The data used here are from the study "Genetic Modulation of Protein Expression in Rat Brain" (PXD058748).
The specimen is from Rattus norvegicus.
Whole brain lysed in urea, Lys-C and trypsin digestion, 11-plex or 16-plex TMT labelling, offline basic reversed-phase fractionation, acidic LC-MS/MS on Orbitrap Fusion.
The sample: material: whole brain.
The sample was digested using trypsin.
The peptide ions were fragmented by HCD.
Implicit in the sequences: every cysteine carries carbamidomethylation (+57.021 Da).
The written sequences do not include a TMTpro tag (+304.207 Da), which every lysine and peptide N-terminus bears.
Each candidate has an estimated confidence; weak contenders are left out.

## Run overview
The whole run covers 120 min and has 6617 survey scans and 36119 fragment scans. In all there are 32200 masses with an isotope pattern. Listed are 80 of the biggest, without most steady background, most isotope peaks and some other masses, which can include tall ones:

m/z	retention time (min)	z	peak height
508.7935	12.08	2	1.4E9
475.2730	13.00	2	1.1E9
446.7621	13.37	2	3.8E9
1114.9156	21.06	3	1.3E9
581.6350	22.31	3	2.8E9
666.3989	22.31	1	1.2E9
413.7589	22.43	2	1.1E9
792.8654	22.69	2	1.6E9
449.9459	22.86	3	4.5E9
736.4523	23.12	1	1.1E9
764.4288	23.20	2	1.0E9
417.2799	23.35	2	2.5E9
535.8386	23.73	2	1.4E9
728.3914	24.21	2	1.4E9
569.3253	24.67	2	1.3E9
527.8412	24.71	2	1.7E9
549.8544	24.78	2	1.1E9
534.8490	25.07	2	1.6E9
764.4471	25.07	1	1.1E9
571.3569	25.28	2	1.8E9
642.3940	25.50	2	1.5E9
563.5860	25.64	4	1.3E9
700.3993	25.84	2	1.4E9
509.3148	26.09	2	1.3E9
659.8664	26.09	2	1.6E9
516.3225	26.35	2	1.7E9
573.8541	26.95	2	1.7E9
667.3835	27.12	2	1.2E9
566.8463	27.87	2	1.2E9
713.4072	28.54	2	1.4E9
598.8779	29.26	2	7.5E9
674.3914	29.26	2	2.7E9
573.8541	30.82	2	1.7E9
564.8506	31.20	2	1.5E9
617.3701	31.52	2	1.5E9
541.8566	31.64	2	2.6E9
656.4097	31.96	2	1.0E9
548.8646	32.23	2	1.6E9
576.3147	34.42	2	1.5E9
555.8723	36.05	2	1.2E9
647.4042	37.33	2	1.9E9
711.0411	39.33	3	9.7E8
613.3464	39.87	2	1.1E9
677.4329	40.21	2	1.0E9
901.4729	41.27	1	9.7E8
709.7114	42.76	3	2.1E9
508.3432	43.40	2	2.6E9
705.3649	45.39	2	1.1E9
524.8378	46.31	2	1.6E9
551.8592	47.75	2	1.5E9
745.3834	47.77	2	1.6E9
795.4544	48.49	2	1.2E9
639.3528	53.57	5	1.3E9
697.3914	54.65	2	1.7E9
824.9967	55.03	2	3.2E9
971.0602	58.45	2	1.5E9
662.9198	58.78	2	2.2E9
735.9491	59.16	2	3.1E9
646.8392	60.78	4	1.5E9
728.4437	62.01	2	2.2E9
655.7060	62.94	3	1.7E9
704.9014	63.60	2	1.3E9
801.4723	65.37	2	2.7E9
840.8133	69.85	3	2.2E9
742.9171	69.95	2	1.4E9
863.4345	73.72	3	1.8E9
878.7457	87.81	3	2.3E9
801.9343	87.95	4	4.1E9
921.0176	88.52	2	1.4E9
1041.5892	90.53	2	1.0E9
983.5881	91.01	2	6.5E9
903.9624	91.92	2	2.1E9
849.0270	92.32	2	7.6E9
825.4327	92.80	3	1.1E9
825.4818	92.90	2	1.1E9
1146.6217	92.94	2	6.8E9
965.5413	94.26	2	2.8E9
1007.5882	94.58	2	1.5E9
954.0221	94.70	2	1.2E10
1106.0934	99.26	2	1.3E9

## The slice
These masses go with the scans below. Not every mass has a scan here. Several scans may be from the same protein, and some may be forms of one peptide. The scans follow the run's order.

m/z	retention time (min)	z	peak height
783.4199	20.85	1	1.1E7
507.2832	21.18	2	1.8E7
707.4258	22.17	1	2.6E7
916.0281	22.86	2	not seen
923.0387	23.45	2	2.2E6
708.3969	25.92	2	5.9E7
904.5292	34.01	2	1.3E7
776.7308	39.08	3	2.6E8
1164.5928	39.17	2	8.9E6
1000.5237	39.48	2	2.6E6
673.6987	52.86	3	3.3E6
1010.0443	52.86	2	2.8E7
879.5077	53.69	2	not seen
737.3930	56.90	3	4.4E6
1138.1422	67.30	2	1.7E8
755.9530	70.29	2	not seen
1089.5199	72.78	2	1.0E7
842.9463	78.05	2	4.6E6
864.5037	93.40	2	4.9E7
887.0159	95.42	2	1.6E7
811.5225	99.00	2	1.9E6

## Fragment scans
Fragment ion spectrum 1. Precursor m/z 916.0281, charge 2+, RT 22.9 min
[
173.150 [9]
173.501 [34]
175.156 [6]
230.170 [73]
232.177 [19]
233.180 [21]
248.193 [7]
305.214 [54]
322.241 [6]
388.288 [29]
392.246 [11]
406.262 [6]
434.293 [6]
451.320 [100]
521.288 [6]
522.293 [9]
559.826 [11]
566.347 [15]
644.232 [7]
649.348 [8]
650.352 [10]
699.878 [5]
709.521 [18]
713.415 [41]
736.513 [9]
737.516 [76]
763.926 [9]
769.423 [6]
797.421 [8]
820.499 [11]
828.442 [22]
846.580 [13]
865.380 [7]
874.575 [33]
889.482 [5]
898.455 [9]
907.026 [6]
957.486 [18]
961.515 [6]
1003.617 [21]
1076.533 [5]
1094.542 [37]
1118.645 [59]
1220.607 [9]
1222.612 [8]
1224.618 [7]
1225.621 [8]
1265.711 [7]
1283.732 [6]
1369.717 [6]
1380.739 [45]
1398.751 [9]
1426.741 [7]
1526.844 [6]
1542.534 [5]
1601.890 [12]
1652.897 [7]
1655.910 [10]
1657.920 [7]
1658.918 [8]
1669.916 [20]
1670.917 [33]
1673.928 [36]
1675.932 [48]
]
Peak labels:
451.320,y1 +K
566.347,y2 +D
713.415,y3 +F
828.442,y4 +D
957.486,y5 +E
1094.542,y6 +H
737.516,b1 +K
874.575,b2 +H
1003.617,b3 +E
1118.645,b4 +D
559.826,b4(2+)
1265.711,b5 +F
1380.739,b6 +D
434.293,y1-17
1076.533,y6-18
709.521,a1
846.580,a2
907.026,precursor-18(2+)
305.214,intact tag
Top hit: KHEDFDK (99%)
Protein: Spectrin alpha chain, non-erythrocytic 1 (Sptan1, P16086)

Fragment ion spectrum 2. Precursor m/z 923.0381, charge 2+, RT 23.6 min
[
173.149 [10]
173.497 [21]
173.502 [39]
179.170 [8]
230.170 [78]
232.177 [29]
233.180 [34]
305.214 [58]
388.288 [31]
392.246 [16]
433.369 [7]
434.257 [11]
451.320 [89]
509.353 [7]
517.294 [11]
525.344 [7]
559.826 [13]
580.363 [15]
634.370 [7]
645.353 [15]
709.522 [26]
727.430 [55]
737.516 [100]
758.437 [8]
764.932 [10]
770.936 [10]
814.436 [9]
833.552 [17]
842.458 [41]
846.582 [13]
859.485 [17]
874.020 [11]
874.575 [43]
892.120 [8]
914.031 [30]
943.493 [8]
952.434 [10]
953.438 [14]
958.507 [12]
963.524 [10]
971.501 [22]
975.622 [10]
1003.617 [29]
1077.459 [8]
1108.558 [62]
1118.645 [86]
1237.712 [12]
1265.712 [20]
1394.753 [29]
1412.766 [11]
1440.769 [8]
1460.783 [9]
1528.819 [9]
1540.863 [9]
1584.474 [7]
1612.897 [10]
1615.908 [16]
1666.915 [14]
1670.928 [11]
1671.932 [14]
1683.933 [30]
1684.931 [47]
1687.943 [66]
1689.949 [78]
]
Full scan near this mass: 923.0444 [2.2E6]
Peak labels:
451.320,y1 +K
580.363,y2 +E
727.430,y3 +F
842.458,y4 +D
971.501,y5 +E
1108.558,y6 +H
737.516,b1 +K
874.575,b2 +H
1003.617,b3 +E
1118.645,b4 +D
559.826,b4(2+)
1265.712,b5 +F
1394.753,b6 +E
709.522,a1
846.582,a2
975.622,a3
1237.712,a5
914.031,precursor-18(2+)
305.214,intact tag
Top hit: KHEDFEK (99%)
Protein: Spectrin alpha chain, non-erythrocytic 1 (Sptan1, P16086)

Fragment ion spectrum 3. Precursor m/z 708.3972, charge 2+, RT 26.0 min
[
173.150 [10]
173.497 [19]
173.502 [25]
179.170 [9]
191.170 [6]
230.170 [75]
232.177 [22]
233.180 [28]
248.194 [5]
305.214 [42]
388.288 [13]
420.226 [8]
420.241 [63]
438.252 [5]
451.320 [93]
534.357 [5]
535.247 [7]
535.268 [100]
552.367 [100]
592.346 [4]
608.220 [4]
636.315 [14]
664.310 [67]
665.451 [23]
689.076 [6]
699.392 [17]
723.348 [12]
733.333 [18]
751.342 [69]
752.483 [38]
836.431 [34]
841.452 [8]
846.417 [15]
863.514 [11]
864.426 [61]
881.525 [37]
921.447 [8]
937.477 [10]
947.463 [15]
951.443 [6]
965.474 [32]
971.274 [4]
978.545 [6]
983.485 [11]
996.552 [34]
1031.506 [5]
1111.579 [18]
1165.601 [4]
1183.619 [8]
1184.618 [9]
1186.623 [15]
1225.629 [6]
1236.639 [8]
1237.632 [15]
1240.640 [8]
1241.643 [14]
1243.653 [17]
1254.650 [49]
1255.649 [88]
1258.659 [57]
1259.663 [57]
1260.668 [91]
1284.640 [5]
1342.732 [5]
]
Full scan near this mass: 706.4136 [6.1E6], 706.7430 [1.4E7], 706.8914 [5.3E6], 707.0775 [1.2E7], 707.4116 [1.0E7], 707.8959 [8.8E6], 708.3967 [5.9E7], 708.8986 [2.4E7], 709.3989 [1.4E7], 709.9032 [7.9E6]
Peak labels:
451.320,y1 +K
552.367,y2 +T
665.451,y3 +L
752.483,y4 +S
881.525,y5 +E
996.552,y6 +D
420.241,b1 +D
535.268,b2 +D
664.310,b3 +E
751.342,b4 +S
864.426,b5 +L
965.474,b6 +T
534.357,y2-18
863.514,y5-18
978.545,y6-18
733.333,b4-18
846.417,b5-18
947.463,b6-18
636.315,a3
723.348,a4
836.431,a5
937.477,a6
699.392,precursor-18(2+)
305.214,intact tag
Top hit: DDESLTK (99%)
Protein: Rho GDP dissociation inhibitor beta (Arhgdib, A0A8I5ZXI2)

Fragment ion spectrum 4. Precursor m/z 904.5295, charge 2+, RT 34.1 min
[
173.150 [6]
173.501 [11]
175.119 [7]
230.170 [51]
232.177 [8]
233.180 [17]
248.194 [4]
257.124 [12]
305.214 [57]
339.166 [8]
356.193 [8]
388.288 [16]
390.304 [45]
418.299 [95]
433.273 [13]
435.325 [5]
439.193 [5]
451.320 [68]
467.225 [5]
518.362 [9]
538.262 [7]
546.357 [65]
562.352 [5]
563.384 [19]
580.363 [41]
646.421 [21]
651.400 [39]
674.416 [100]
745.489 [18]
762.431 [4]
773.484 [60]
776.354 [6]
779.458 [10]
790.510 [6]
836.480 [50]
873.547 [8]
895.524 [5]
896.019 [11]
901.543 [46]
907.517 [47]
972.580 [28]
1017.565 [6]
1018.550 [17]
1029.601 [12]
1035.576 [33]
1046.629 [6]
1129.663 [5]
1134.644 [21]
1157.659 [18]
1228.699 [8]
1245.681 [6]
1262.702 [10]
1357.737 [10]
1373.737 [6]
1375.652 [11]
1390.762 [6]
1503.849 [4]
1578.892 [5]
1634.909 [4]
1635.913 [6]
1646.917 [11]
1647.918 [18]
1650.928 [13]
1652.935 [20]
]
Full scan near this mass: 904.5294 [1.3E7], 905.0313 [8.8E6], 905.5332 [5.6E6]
Peak labels:
451.320,y1 +K
580.363,y2 +E
651.400,y3 +A
779.458,y4 +Q
836.480,y5 +G
907.517,y6 +A
1035.576,y7 +Q
1134.644,y8 +V
1262.702,y9 +Q
1390.762,y10 +Q
418.299,b1 +L
546.357,b2 +Q
674.416,b3 +Q
773.484,b4 +V
901.543,b5 +Q
972.580,b6 +A
1029.601,b7 +G
1157.659,b8 +Q
1228.699,b9 +A
1357.737,b10 +E
562.352,y2-18
762.431,y4-17
1017.565,y7-18
1018.550,y7-17
1245.681,y9-17
1373.737,y10-17
390.304,a1
518.362,a2
646.421,a3
745.489,a4
873.547,a5
1129.663,a8
895.524,precursor-18(2+)
896.019,precursor-17(2+)
257.124,int QQ
356.193,int QQV
305.214,intact tag
Top hit: LQQVQAGQAEK (99%)
Protein: Phenylalanine--tRNA ligase alpha subunit (Farsa, Q505J8)

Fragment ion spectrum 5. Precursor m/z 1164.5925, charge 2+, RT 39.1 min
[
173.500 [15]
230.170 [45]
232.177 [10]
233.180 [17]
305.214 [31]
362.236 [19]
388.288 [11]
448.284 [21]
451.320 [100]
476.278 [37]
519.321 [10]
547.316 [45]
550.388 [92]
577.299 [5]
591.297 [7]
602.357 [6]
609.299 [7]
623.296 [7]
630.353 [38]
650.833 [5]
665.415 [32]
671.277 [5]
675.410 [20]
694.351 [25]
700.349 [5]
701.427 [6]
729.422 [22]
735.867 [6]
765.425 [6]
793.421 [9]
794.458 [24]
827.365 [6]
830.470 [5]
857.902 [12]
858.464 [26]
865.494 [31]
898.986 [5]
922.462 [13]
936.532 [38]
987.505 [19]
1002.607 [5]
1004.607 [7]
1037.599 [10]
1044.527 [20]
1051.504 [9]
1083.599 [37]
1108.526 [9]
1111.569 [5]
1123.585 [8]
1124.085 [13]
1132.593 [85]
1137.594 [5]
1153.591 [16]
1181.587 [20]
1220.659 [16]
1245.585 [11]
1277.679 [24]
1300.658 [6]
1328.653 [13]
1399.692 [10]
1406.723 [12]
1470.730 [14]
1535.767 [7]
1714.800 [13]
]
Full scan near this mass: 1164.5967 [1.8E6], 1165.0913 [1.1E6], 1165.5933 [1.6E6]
Peak labels:
451.320,y1 +K
550.388,y2 +V
665.415,y3 +D
794.458,y4 +E
865.494,y5 +A
936.532,y6 +A
1083.599,y7 +F
1220.659,y8 +H
1277.679,y9 +G
1406.723,y10 +E
1535.767,y11 +E
362.236,b1 +G
476.278,b2 +N
547.316,b3 +A
694.351,b4 +M[Oxidation]
793.421,b5 +V
922.462,b6 +E
1051.504,b7 +E
1108.526,b8 +G
1245.585,b9 +H
623.296,b9(2+)
630.353,b4-64
729.422,b5-64
858.464,b6-64
987.505,b7-64
1044.527,b8-64
1181.587,b9-64
1328.653,b10-64
1399.692,b11-64
1470.730,b12-64
1714.800,b14-64
448.284,a2
519.321,a3
765.425,a5
1132.593,precursor-64(2+)
305.214,intact tag
Top hit: GNAM[Oxidation]VEEGHFAAEDVK (99%)
Protein: Spectrin alpha chain, non-erythrocytic 1 (Sptan1, P16086)

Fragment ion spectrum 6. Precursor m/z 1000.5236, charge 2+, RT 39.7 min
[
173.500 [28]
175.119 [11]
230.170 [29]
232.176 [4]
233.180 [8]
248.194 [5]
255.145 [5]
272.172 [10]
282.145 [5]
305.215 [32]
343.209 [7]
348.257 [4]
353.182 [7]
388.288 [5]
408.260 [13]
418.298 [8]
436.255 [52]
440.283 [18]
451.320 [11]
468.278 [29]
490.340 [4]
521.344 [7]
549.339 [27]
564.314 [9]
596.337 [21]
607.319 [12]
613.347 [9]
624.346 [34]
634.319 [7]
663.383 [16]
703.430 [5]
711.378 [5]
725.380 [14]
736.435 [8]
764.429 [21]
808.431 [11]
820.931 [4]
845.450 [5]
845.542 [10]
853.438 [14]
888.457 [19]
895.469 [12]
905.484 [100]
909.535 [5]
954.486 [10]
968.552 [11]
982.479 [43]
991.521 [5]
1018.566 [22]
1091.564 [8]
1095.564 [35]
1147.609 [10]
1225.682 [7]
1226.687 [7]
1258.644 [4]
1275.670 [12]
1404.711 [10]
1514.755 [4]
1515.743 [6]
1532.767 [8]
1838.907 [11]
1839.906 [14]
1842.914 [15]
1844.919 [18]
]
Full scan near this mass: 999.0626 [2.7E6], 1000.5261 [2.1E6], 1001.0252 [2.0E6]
Peak labels:
175.119,y1 +R
272.172,y2 +P
343.209,y3 +A
624.346,y6 +PPS
711.378,y7 +S
808.431,y8 +P
905.484,y9 +P
1018.566,y10 +L
1147.609,y11 +E
1275.670,y12 +Q
1404.711,y13 +E
1532.767,y14 +Q
468.278,b1 +Y
596.337,b2 +Q
725.380,b3 +E
853.438,b4 +Q
982.479,b5 +E
1095.564,b6 +L
255.145,y2-17
607.319,y6-17
888.457,y9-17
1258.644,y12-17
1514.755,y14-18
1515.743,y14-17
440.283,a1
954.486,a5
991.521,precursor-18(2+)
282.145,int PPS
353.182,int PPSA
305.215,intact tag
Top hit: YQEQELPPSPPSAPR (99%)
Protein: Ras-related protein R-Ras (Rras, D3Z8L7)

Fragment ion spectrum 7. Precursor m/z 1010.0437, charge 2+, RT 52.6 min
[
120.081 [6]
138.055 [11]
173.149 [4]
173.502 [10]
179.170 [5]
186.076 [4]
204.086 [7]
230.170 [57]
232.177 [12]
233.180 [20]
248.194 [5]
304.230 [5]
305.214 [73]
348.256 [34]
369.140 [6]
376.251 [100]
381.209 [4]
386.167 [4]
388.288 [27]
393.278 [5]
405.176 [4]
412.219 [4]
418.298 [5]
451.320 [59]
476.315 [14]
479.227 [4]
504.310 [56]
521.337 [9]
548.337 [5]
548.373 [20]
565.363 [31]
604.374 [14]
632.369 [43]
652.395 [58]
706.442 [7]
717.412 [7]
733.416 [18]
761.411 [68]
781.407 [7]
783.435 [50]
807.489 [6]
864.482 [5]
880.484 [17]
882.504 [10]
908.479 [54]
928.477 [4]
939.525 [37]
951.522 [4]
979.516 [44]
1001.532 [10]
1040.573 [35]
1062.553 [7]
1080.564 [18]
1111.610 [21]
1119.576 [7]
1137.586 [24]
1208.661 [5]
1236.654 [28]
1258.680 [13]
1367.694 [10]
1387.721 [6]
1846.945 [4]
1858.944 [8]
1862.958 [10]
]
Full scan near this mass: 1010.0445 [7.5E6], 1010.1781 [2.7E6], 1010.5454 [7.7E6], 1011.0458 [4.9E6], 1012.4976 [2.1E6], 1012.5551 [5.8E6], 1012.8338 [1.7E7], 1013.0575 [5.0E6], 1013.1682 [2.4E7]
Peak labels:
451.320,y1 +K
565.363,y2 +N
652.395,y3 +S
783.435,y4 +M
882.504,y5 +V
939.525,y6 +G
1040.573,y7 +T
1111.610,y8 +A
1258.680,y9 +F
1387.721,y10 +E
376.251,b1 +A
504.310,b2 +Q
632.369,b3 +Q
761.411,b4 +E
908.479,b5 +F
979.516,b6 +A
1080.564,b7 +T
1137.586,b8 +G
1236.654,b9 +V
1367.694,b10 +M
548.337,y2-17
1062.553,b7-18
1119.576,b8-18
348.256,a1
476.315,a2
604.374,a3
733.416,a4
880.484,a5
951.522,a6
1208.661,a9
1001.532,precursor-17(2+)
386.167,int QQE
405.176,int QEF
120.081,imm F
305.214,intact tag
Top hit: AQQEFATGVMSNK (99%)
Protein: Secretory carrier-associated membrane protein 1 (Scamp1, P56603)

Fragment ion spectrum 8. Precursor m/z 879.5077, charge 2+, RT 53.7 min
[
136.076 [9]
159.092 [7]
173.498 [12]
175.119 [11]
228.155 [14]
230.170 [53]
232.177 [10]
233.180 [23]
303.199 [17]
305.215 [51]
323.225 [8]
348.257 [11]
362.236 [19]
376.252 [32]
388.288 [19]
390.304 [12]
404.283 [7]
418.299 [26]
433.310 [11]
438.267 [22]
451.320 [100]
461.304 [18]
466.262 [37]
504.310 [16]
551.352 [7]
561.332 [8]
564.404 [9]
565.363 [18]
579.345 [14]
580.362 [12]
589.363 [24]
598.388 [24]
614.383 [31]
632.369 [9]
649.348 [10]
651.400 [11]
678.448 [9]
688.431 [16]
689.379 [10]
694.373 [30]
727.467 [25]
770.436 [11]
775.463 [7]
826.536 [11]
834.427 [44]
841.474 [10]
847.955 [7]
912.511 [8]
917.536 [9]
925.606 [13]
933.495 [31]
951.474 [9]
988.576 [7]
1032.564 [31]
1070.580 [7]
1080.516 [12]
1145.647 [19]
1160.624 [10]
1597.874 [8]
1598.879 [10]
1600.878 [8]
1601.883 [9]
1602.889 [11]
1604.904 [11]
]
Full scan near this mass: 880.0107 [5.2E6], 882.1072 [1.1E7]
Peak labels:
451.320,y1 +K
598.388,y2 +F
770.436,y4 +GD
841.474,y5 +A
912.511,y6 +A
1070.580,y8 +SA
362.236,b1 +G
461.304,b2 +V
589.363,b3 +Q
688.431,b4 +V
775.463,b5 +S
917.536,b7 +AA
988.576,b8 +A
1160.624,b10 +GD
433.310,a2
305.215,intact tag
Top hit: GVQVSAAAGDFK (99%)
Protein: Sarcoglycan zeta (AABR07025986.2, A0ABK0LZ64)
Looks chimeric with: AQGASDVVLYK (2+), giving b2 504.310, b3 561.332, y2 614.383, b4 632.369, y3 727.467, y4 826.536, b6 834.427, y5 925.606, b7 933.495, b8 1032.564, b9 1145.647

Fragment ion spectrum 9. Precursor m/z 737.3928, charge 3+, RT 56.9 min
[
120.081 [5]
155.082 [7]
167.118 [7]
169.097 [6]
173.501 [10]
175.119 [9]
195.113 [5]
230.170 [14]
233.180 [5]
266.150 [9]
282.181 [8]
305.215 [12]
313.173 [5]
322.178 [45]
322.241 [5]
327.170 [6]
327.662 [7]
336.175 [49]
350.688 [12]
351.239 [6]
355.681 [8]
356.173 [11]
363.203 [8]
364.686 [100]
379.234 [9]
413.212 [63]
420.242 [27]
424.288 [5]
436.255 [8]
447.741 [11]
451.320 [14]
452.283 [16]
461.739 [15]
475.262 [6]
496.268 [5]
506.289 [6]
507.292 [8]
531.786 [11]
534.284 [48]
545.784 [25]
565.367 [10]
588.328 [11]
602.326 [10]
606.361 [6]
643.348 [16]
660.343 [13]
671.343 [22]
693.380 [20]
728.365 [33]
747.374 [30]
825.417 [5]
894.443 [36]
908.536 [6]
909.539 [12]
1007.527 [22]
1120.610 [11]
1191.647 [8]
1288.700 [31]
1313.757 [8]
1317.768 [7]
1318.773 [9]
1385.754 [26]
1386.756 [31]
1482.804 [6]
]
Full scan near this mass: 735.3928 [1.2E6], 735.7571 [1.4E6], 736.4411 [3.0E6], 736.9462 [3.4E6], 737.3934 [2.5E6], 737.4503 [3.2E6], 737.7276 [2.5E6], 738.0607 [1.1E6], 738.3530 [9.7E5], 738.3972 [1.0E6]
Peak labels:
175.119,y1 +R
475.262,y5
660.343,y7 +GQ
747.374,y8 +S
894.443,y9 +F
1007.527,y10 +L
1120.610,y11 +L
1191.647,y12 +A
1288.700,y13 +P
1385.754,y14 +P
693.380,y14(2+)
1482.804,y15 +P
420.242,b1 +D
534.284,b2 +N
671.343,b3 +H
336.175,b3(2+)
728.365,b4 +G
364.686,b4(2+)
825.417,b5 +P
413.212,b5(2+)
461.739,b6(2+) +P
545.784,b8(2+) +PA
602.326,b9(2+) +L
327.170,b3-18(2+)
327.662,b3-17(2+)
355.681,b4-18(2+)
356.173,b4-17(2+)
506.289,a2
643.348,a3
155.082,int GP
167.118,int PP-28
169.097,int PA
195.113,int PP
266.150,int PPA
282.181,int PAL
363.203,int PPPA
379.234,int PPAL
120.081,imm F
305.215,intact tag
1386.756,y14 M+1
Top hit: DNHGPPPALLFSGQSGVGR (99%)
Protein: Paladin (Pald1, D3ZCT5)

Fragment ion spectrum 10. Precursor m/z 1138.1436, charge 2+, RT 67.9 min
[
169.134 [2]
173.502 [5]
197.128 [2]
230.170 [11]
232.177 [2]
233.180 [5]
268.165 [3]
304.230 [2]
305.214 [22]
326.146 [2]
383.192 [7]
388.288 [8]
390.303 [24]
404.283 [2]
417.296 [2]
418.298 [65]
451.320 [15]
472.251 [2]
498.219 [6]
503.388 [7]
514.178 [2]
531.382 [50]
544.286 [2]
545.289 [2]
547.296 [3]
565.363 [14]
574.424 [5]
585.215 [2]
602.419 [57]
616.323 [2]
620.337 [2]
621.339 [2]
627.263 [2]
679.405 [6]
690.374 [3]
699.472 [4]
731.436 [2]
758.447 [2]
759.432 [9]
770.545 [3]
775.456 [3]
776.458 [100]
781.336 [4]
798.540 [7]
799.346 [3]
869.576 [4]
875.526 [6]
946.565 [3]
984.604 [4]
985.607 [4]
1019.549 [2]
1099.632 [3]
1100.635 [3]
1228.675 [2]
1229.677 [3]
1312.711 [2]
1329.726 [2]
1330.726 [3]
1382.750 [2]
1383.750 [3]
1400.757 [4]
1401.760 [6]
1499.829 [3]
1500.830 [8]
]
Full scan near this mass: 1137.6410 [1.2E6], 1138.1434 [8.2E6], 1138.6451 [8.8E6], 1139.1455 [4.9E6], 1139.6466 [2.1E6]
Peak labels:
451.320,y1 +K
565.363,y2 +N
679.405,y3 +N
776.458,y4 +P
875.526,y5 +V
946.565,y6 +A
418.298,b1 +L
531.382,b2 +I
602.419,b3 +A
699.472,b4 +P
798.540,b5 +V
869.576,b6 +A
984.604,b7 +D
1099.632,b8 +D
1228.675,b9 +E
1329.726,b10 +T
1400.757,b11 +A
1499.829,b12 +V
758.447,y4-18
759.432,y4-17
1382.750,b11-18
390.303,a1
503.388,a2
574.424,a3
770.545,a5
169.134,int PV-28
197.128,int PV
268.165,int APV
326.146,int PNN
383.192,int PVAD
498.219,int PVADD
627.263,int PVADDE
305.214,intact tag
985.607,b7 M+1
1100.635,b8 M+1
1229.677,b9 M+1
1383.750,b11-18 M+1
Top hit: LIAPVADDETAVPNNK (99%)
Protein: L-lactate dehydrogenase B chain (Ldhb, P42123)

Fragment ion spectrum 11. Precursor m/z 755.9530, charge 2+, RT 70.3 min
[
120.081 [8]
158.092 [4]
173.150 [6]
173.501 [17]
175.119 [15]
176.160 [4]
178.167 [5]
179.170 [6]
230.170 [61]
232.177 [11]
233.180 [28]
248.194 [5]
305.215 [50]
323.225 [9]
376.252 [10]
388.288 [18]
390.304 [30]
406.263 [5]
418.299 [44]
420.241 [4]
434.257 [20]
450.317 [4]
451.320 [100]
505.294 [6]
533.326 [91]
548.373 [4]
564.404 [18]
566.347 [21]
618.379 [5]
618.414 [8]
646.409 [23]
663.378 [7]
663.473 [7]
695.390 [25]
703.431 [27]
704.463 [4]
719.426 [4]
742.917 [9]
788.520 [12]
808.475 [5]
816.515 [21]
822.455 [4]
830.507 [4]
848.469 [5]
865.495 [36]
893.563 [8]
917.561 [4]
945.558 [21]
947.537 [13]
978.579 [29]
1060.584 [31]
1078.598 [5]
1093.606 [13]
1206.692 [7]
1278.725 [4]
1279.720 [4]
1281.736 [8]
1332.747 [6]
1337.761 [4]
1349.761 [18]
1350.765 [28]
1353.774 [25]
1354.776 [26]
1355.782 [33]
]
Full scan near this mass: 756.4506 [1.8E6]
Peak labels:
451.320,y1 +K
566.347,y2 +D
695.390,y3 +E
808.475,y4 +L
865.495,y5 +G
978.579,y6 +L
1093.606,y7 +D
418.299,b1 +L
533.326,b2 +D
646.409,b3 +L
703.431,b4 +G
816.515,b5 +L
945.558,b6 +E
1060.584,b7 +D
848.469,y5-17
390.304,a1
618.414,a3
788.520,a5
917.561,a6
305.215,intact tag
Top hit: LDLGLEDK (99%)
Protein: DNA repair protein XRCC1 (Xrcc1, Q9ESZ0)

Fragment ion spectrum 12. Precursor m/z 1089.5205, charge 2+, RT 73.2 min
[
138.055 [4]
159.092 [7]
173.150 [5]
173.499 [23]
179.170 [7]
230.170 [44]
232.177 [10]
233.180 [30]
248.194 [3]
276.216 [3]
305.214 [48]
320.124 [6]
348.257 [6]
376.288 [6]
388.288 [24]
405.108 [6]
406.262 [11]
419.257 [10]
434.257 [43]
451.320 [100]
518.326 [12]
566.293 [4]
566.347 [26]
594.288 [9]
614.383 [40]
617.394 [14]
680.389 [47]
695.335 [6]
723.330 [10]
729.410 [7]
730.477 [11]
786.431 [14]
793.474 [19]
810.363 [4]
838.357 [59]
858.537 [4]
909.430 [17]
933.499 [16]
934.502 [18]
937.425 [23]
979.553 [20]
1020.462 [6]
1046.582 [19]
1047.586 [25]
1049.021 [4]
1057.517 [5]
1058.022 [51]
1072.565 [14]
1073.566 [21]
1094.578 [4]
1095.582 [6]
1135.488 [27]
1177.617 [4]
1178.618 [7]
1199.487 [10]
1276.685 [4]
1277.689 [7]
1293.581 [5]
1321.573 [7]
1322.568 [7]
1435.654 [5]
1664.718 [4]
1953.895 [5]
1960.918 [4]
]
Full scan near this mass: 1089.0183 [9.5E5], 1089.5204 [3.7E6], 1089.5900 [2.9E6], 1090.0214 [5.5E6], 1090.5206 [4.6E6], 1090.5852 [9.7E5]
Peak labels:
451.320,y1 +K
566.347,y2 +D
680.389,y3 +N
793.474,y4 +I
979.553,y5 +W
1094.578,y6 +D
434.257,b1 +E
594.288,b2 +C
723.330,b3 +E
838.357,b4 +D
937.425,b5 +V
1199.487,b7 +M[Oxidation]D
1177.617,y7-64
1276.685,y8-64
1020.462,b6-64
1135.488,b7-64
1321.573,b8-64
406.262,a1
566.293,a2
695.335,a3
810.363,a4
909.430,a5
1057.517,precursor-64(2+)
405.108,int CED
159.092,imm W
305.214,intact tag
1095.582,y6 M+1
1322.568,b8-64 M+1
Top hit: ECEDVM[Oxidation]DWINDK (99%)
Protein: Spectrin alpha chain, non-erythrocytic 1 (Sptan1, P16086)

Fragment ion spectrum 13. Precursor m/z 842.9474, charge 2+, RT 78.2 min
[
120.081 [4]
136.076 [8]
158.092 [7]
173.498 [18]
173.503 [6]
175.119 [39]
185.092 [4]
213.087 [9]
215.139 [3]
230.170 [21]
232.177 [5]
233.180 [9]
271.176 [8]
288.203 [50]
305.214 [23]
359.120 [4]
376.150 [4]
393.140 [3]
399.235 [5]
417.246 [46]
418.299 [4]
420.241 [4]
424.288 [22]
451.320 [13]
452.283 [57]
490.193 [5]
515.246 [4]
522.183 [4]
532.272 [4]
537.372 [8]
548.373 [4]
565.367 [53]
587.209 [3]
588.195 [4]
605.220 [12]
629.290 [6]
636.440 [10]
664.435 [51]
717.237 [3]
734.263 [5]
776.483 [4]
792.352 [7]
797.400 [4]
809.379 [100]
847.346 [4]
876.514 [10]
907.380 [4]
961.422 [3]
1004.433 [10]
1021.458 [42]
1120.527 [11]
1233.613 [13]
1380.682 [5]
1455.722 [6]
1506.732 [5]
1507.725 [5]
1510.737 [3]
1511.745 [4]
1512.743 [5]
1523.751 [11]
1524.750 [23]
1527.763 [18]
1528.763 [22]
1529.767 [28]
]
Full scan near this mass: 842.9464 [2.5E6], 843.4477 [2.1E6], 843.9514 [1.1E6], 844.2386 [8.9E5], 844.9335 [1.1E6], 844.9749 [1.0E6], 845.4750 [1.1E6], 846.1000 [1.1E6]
Peak labels:
175.119,y1 +R
288.203,y2 +I
417.246,y3 +E
532.272,y4 +D
809.379,y6 +YN
1021.458,y8 +PD
1120.527,y9 +V
1233.613,y10 +L
452.283,b1 +F
565.367,b2 +L
664.435,b3 +V
876.514,b5 +PD
158.092,y1-17
271.176,y2-17
399.235,y3-18
515.246,y4-17
629.290,y5-17
792.352,y6-17
907.380,y7-17
1004.433,y8-17
424.288,a1
537.372,a2
636.440,a3
185.092,int PD-28
213.087,int PD
359.120,int NDE
376.150,int PDY
393.140,int DYN
490.193,int PDYN
522.183,int YNDE
605.220,int PDYND
734.263,int PDYNDE
120.081,imm F
136.076,imm Y
305.214,intact tag
Top hit: FLVPDYNDEIR (99%)
Protein: KH domain-containing, RNA-binding, signal transduction-associated protein 2 (Khdrbs2, Q920F3)

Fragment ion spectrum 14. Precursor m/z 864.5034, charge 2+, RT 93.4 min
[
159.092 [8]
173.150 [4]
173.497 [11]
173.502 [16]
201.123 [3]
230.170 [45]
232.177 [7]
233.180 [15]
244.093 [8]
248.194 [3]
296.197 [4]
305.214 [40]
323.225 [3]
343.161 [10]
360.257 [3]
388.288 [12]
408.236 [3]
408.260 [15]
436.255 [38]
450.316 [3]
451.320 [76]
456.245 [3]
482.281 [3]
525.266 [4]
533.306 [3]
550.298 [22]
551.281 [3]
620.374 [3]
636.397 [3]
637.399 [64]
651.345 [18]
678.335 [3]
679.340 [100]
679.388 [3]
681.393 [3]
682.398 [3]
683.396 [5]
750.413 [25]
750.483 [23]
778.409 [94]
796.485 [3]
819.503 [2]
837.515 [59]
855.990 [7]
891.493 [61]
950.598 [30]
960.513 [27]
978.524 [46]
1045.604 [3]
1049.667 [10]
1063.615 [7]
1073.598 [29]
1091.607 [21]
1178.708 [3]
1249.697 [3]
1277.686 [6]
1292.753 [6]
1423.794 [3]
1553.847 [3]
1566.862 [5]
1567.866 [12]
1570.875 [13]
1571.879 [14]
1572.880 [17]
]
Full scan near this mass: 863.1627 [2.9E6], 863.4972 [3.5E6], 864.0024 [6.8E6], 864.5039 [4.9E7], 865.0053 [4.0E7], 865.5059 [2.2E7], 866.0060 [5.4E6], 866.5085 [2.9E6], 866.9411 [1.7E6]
Peak labels:
451.320,y1 +K
637.399,y2 +W
750.483,y3 +L
837.515,y4 +S
950.598,y5 +I
1049.667,y6 +V
1178.708,y7 +E
1292.753,y8 +N
436.255,b1 +M
550.298,b2 +N
679.340,b3 +E
778.409,b4 +V
891.493,b5 +I
978.524,b6 +S
1091.607,b7 +L
1277.686,b8 +W
620.374,y2-17
819.503,y4-18
960.513,b6-18
1073.598,b7-18
408.260,a1
651.345,a3
750.413,a4
1063.615,a7
1249.697,a8
855.990,precursor-17(2+)
201.123,int IS
244.093,int NE
343.161,int NEV
456.245,int NEVI
159.092,imm W
305.214,intact tag
Top hit: MNEVISLWK (99%)
Protein: Spectrin alpha chain, non-erythrocytic 1 (Sptan1, P16086)

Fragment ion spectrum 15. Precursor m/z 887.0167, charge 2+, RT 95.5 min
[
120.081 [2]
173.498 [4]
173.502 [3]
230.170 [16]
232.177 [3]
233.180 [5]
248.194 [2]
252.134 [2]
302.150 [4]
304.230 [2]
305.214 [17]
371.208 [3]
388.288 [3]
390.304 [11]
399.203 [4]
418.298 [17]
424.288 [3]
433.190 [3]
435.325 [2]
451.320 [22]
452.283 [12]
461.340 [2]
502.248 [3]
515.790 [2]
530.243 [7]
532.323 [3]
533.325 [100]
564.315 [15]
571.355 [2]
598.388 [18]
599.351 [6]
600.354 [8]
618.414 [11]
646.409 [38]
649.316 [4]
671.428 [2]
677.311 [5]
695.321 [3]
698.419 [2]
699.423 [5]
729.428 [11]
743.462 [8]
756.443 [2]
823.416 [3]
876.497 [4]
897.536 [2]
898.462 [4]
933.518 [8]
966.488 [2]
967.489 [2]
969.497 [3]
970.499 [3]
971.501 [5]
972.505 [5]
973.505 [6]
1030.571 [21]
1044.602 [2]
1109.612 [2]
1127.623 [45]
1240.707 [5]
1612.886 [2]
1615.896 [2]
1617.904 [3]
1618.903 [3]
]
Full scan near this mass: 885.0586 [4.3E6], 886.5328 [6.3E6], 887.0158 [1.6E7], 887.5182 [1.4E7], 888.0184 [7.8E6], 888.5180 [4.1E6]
Peak labels:
451.320,y1 +K
598.388,y2 +F
729.428,y3 +M
876.497,y4 +F
933.518,y5 +G
1030.571,y6 +P
515.790,y6(2+)
1127.623,y7 +P
564.315,y7(2+)
1240.707,y8 +L
418.298,b1 +L
533.325,b2 +D
646.409,b3 +L
743.462,b4 +P
897.536,b6 +PG
1044.602,b7 +F
390.304,a1
618.414,a3
252.134,int PPG
302.150,int PGF
399.203,int PPGF
433.190,int PGFM
530.243,int PPGFM
677.311,int PPGFMF
120.081,imm F
305.214,intact tag
Top hit: LDLPPGFMFK (99%)
Protein: Myc box-dependent-interacting protein 1 (Bin1, O08839)

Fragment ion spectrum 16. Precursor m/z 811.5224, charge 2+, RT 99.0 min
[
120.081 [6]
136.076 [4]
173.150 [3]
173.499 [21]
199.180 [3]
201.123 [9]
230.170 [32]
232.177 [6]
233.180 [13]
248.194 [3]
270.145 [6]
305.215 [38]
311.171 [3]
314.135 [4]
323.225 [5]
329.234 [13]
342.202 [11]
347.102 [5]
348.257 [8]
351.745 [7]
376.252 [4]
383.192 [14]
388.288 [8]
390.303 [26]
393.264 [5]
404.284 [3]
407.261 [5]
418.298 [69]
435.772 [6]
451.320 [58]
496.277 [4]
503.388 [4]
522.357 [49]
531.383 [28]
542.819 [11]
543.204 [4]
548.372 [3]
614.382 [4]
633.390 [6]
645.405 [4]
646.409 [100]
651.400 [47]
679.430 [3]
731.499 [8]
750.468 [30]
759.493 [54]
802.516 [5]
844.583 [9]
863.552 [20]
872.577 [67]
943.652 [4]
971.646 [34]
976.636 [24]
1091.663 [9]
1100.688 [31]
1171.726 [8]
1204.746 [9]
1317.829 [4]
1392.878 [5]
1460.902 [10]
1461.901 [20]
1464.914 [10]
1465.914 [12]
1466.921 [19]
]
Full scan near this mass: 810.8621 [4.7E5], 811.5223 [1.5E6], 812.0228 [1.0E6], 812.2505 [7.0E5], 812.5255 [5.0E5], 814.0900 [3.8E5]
Peak labels:
451.320,y1 +K
679.430,y3 +ID
750.468,y4 +A
863.552,y5 +L
976.636,y6 +L
404.284,b1 +V
646.409,b3 +IE
759.493,b4 +L
872.577,b5 +L
1171.726,b8 +AID
731.499,a4
844.583,a5
802.516,precursor-18(2+)
305.215,intact tag
Top hit: VIELLAIDK (98%)
Protein: Protocadherin Fat 2 (Fat2, O88277)

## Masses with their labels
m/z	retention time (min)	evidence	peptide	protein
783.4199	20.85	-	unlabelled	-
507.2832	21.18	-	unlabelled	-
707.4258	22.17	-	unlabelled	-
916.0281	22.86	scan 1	KHEDFDK	Sptan1
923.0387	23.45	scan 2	KHEDFEK	Sptan1
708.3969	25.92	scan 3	DDESLTK	Arhgdib
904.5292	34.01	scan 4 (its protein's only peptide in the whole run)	LQQVQAGQAEK	Farsa (rests on one peptide)
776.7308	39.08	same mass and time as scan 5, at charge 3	GNAM[Oxidation]VEEGHFAAEDVK	Sptan1
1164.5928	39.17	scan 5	GNAM[Oxidation]VEEGHFAAEDVK	Sptan1
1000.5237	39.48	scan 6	YQEQELPPSPPSAPR	Rras
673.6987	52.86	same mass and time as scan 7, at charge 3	AQQEFATGVMSNK	Scamp1
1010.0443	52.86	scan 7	AQQEFATGVMSNK	Scamp1
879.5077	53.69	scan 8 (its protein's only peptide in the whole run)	GVQVSAAAGDFK	Sarcoglycan zeta (A0ABK0LZ64) (rests on one peptide)
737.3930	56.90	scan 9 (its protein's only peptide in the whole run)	DNHGPPPALLFSGQSGVGR	Pald1 (rests on one peptide)
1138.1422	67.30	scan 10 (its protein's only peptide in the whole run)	LIAPVADDETAVPNNK	Ldhb (rests on one peptide)
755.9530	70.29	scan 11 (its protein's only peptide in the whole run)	LDLGLEDK	Xrcc1 (rests on one peptide)
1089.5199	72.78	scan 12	ECEDVM[Oxidation]DWINDK	Sptan1
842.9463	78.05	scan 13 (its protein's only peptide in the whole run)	FLVPDYNDEIR	Khdrbs2 (rests on one peptide)
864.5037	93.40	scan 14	MNEVISLWK	Sptan1
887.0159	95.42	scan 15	LDLPPGFMFK	Bin1
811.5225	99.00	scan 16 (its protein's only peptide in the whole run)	VIELLAIDK	Fat2 (rests on one peptide)

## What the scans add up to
- Scans 1, 2, 5, 12 and 14: 5 peptides of Spectrin alpha chain, non-erythrocytic 1 (Sptan1, P16086). These scans cover residues 157-168, 508-514, 653-661, 847-862 and 1486-1492 of its 2472 residues.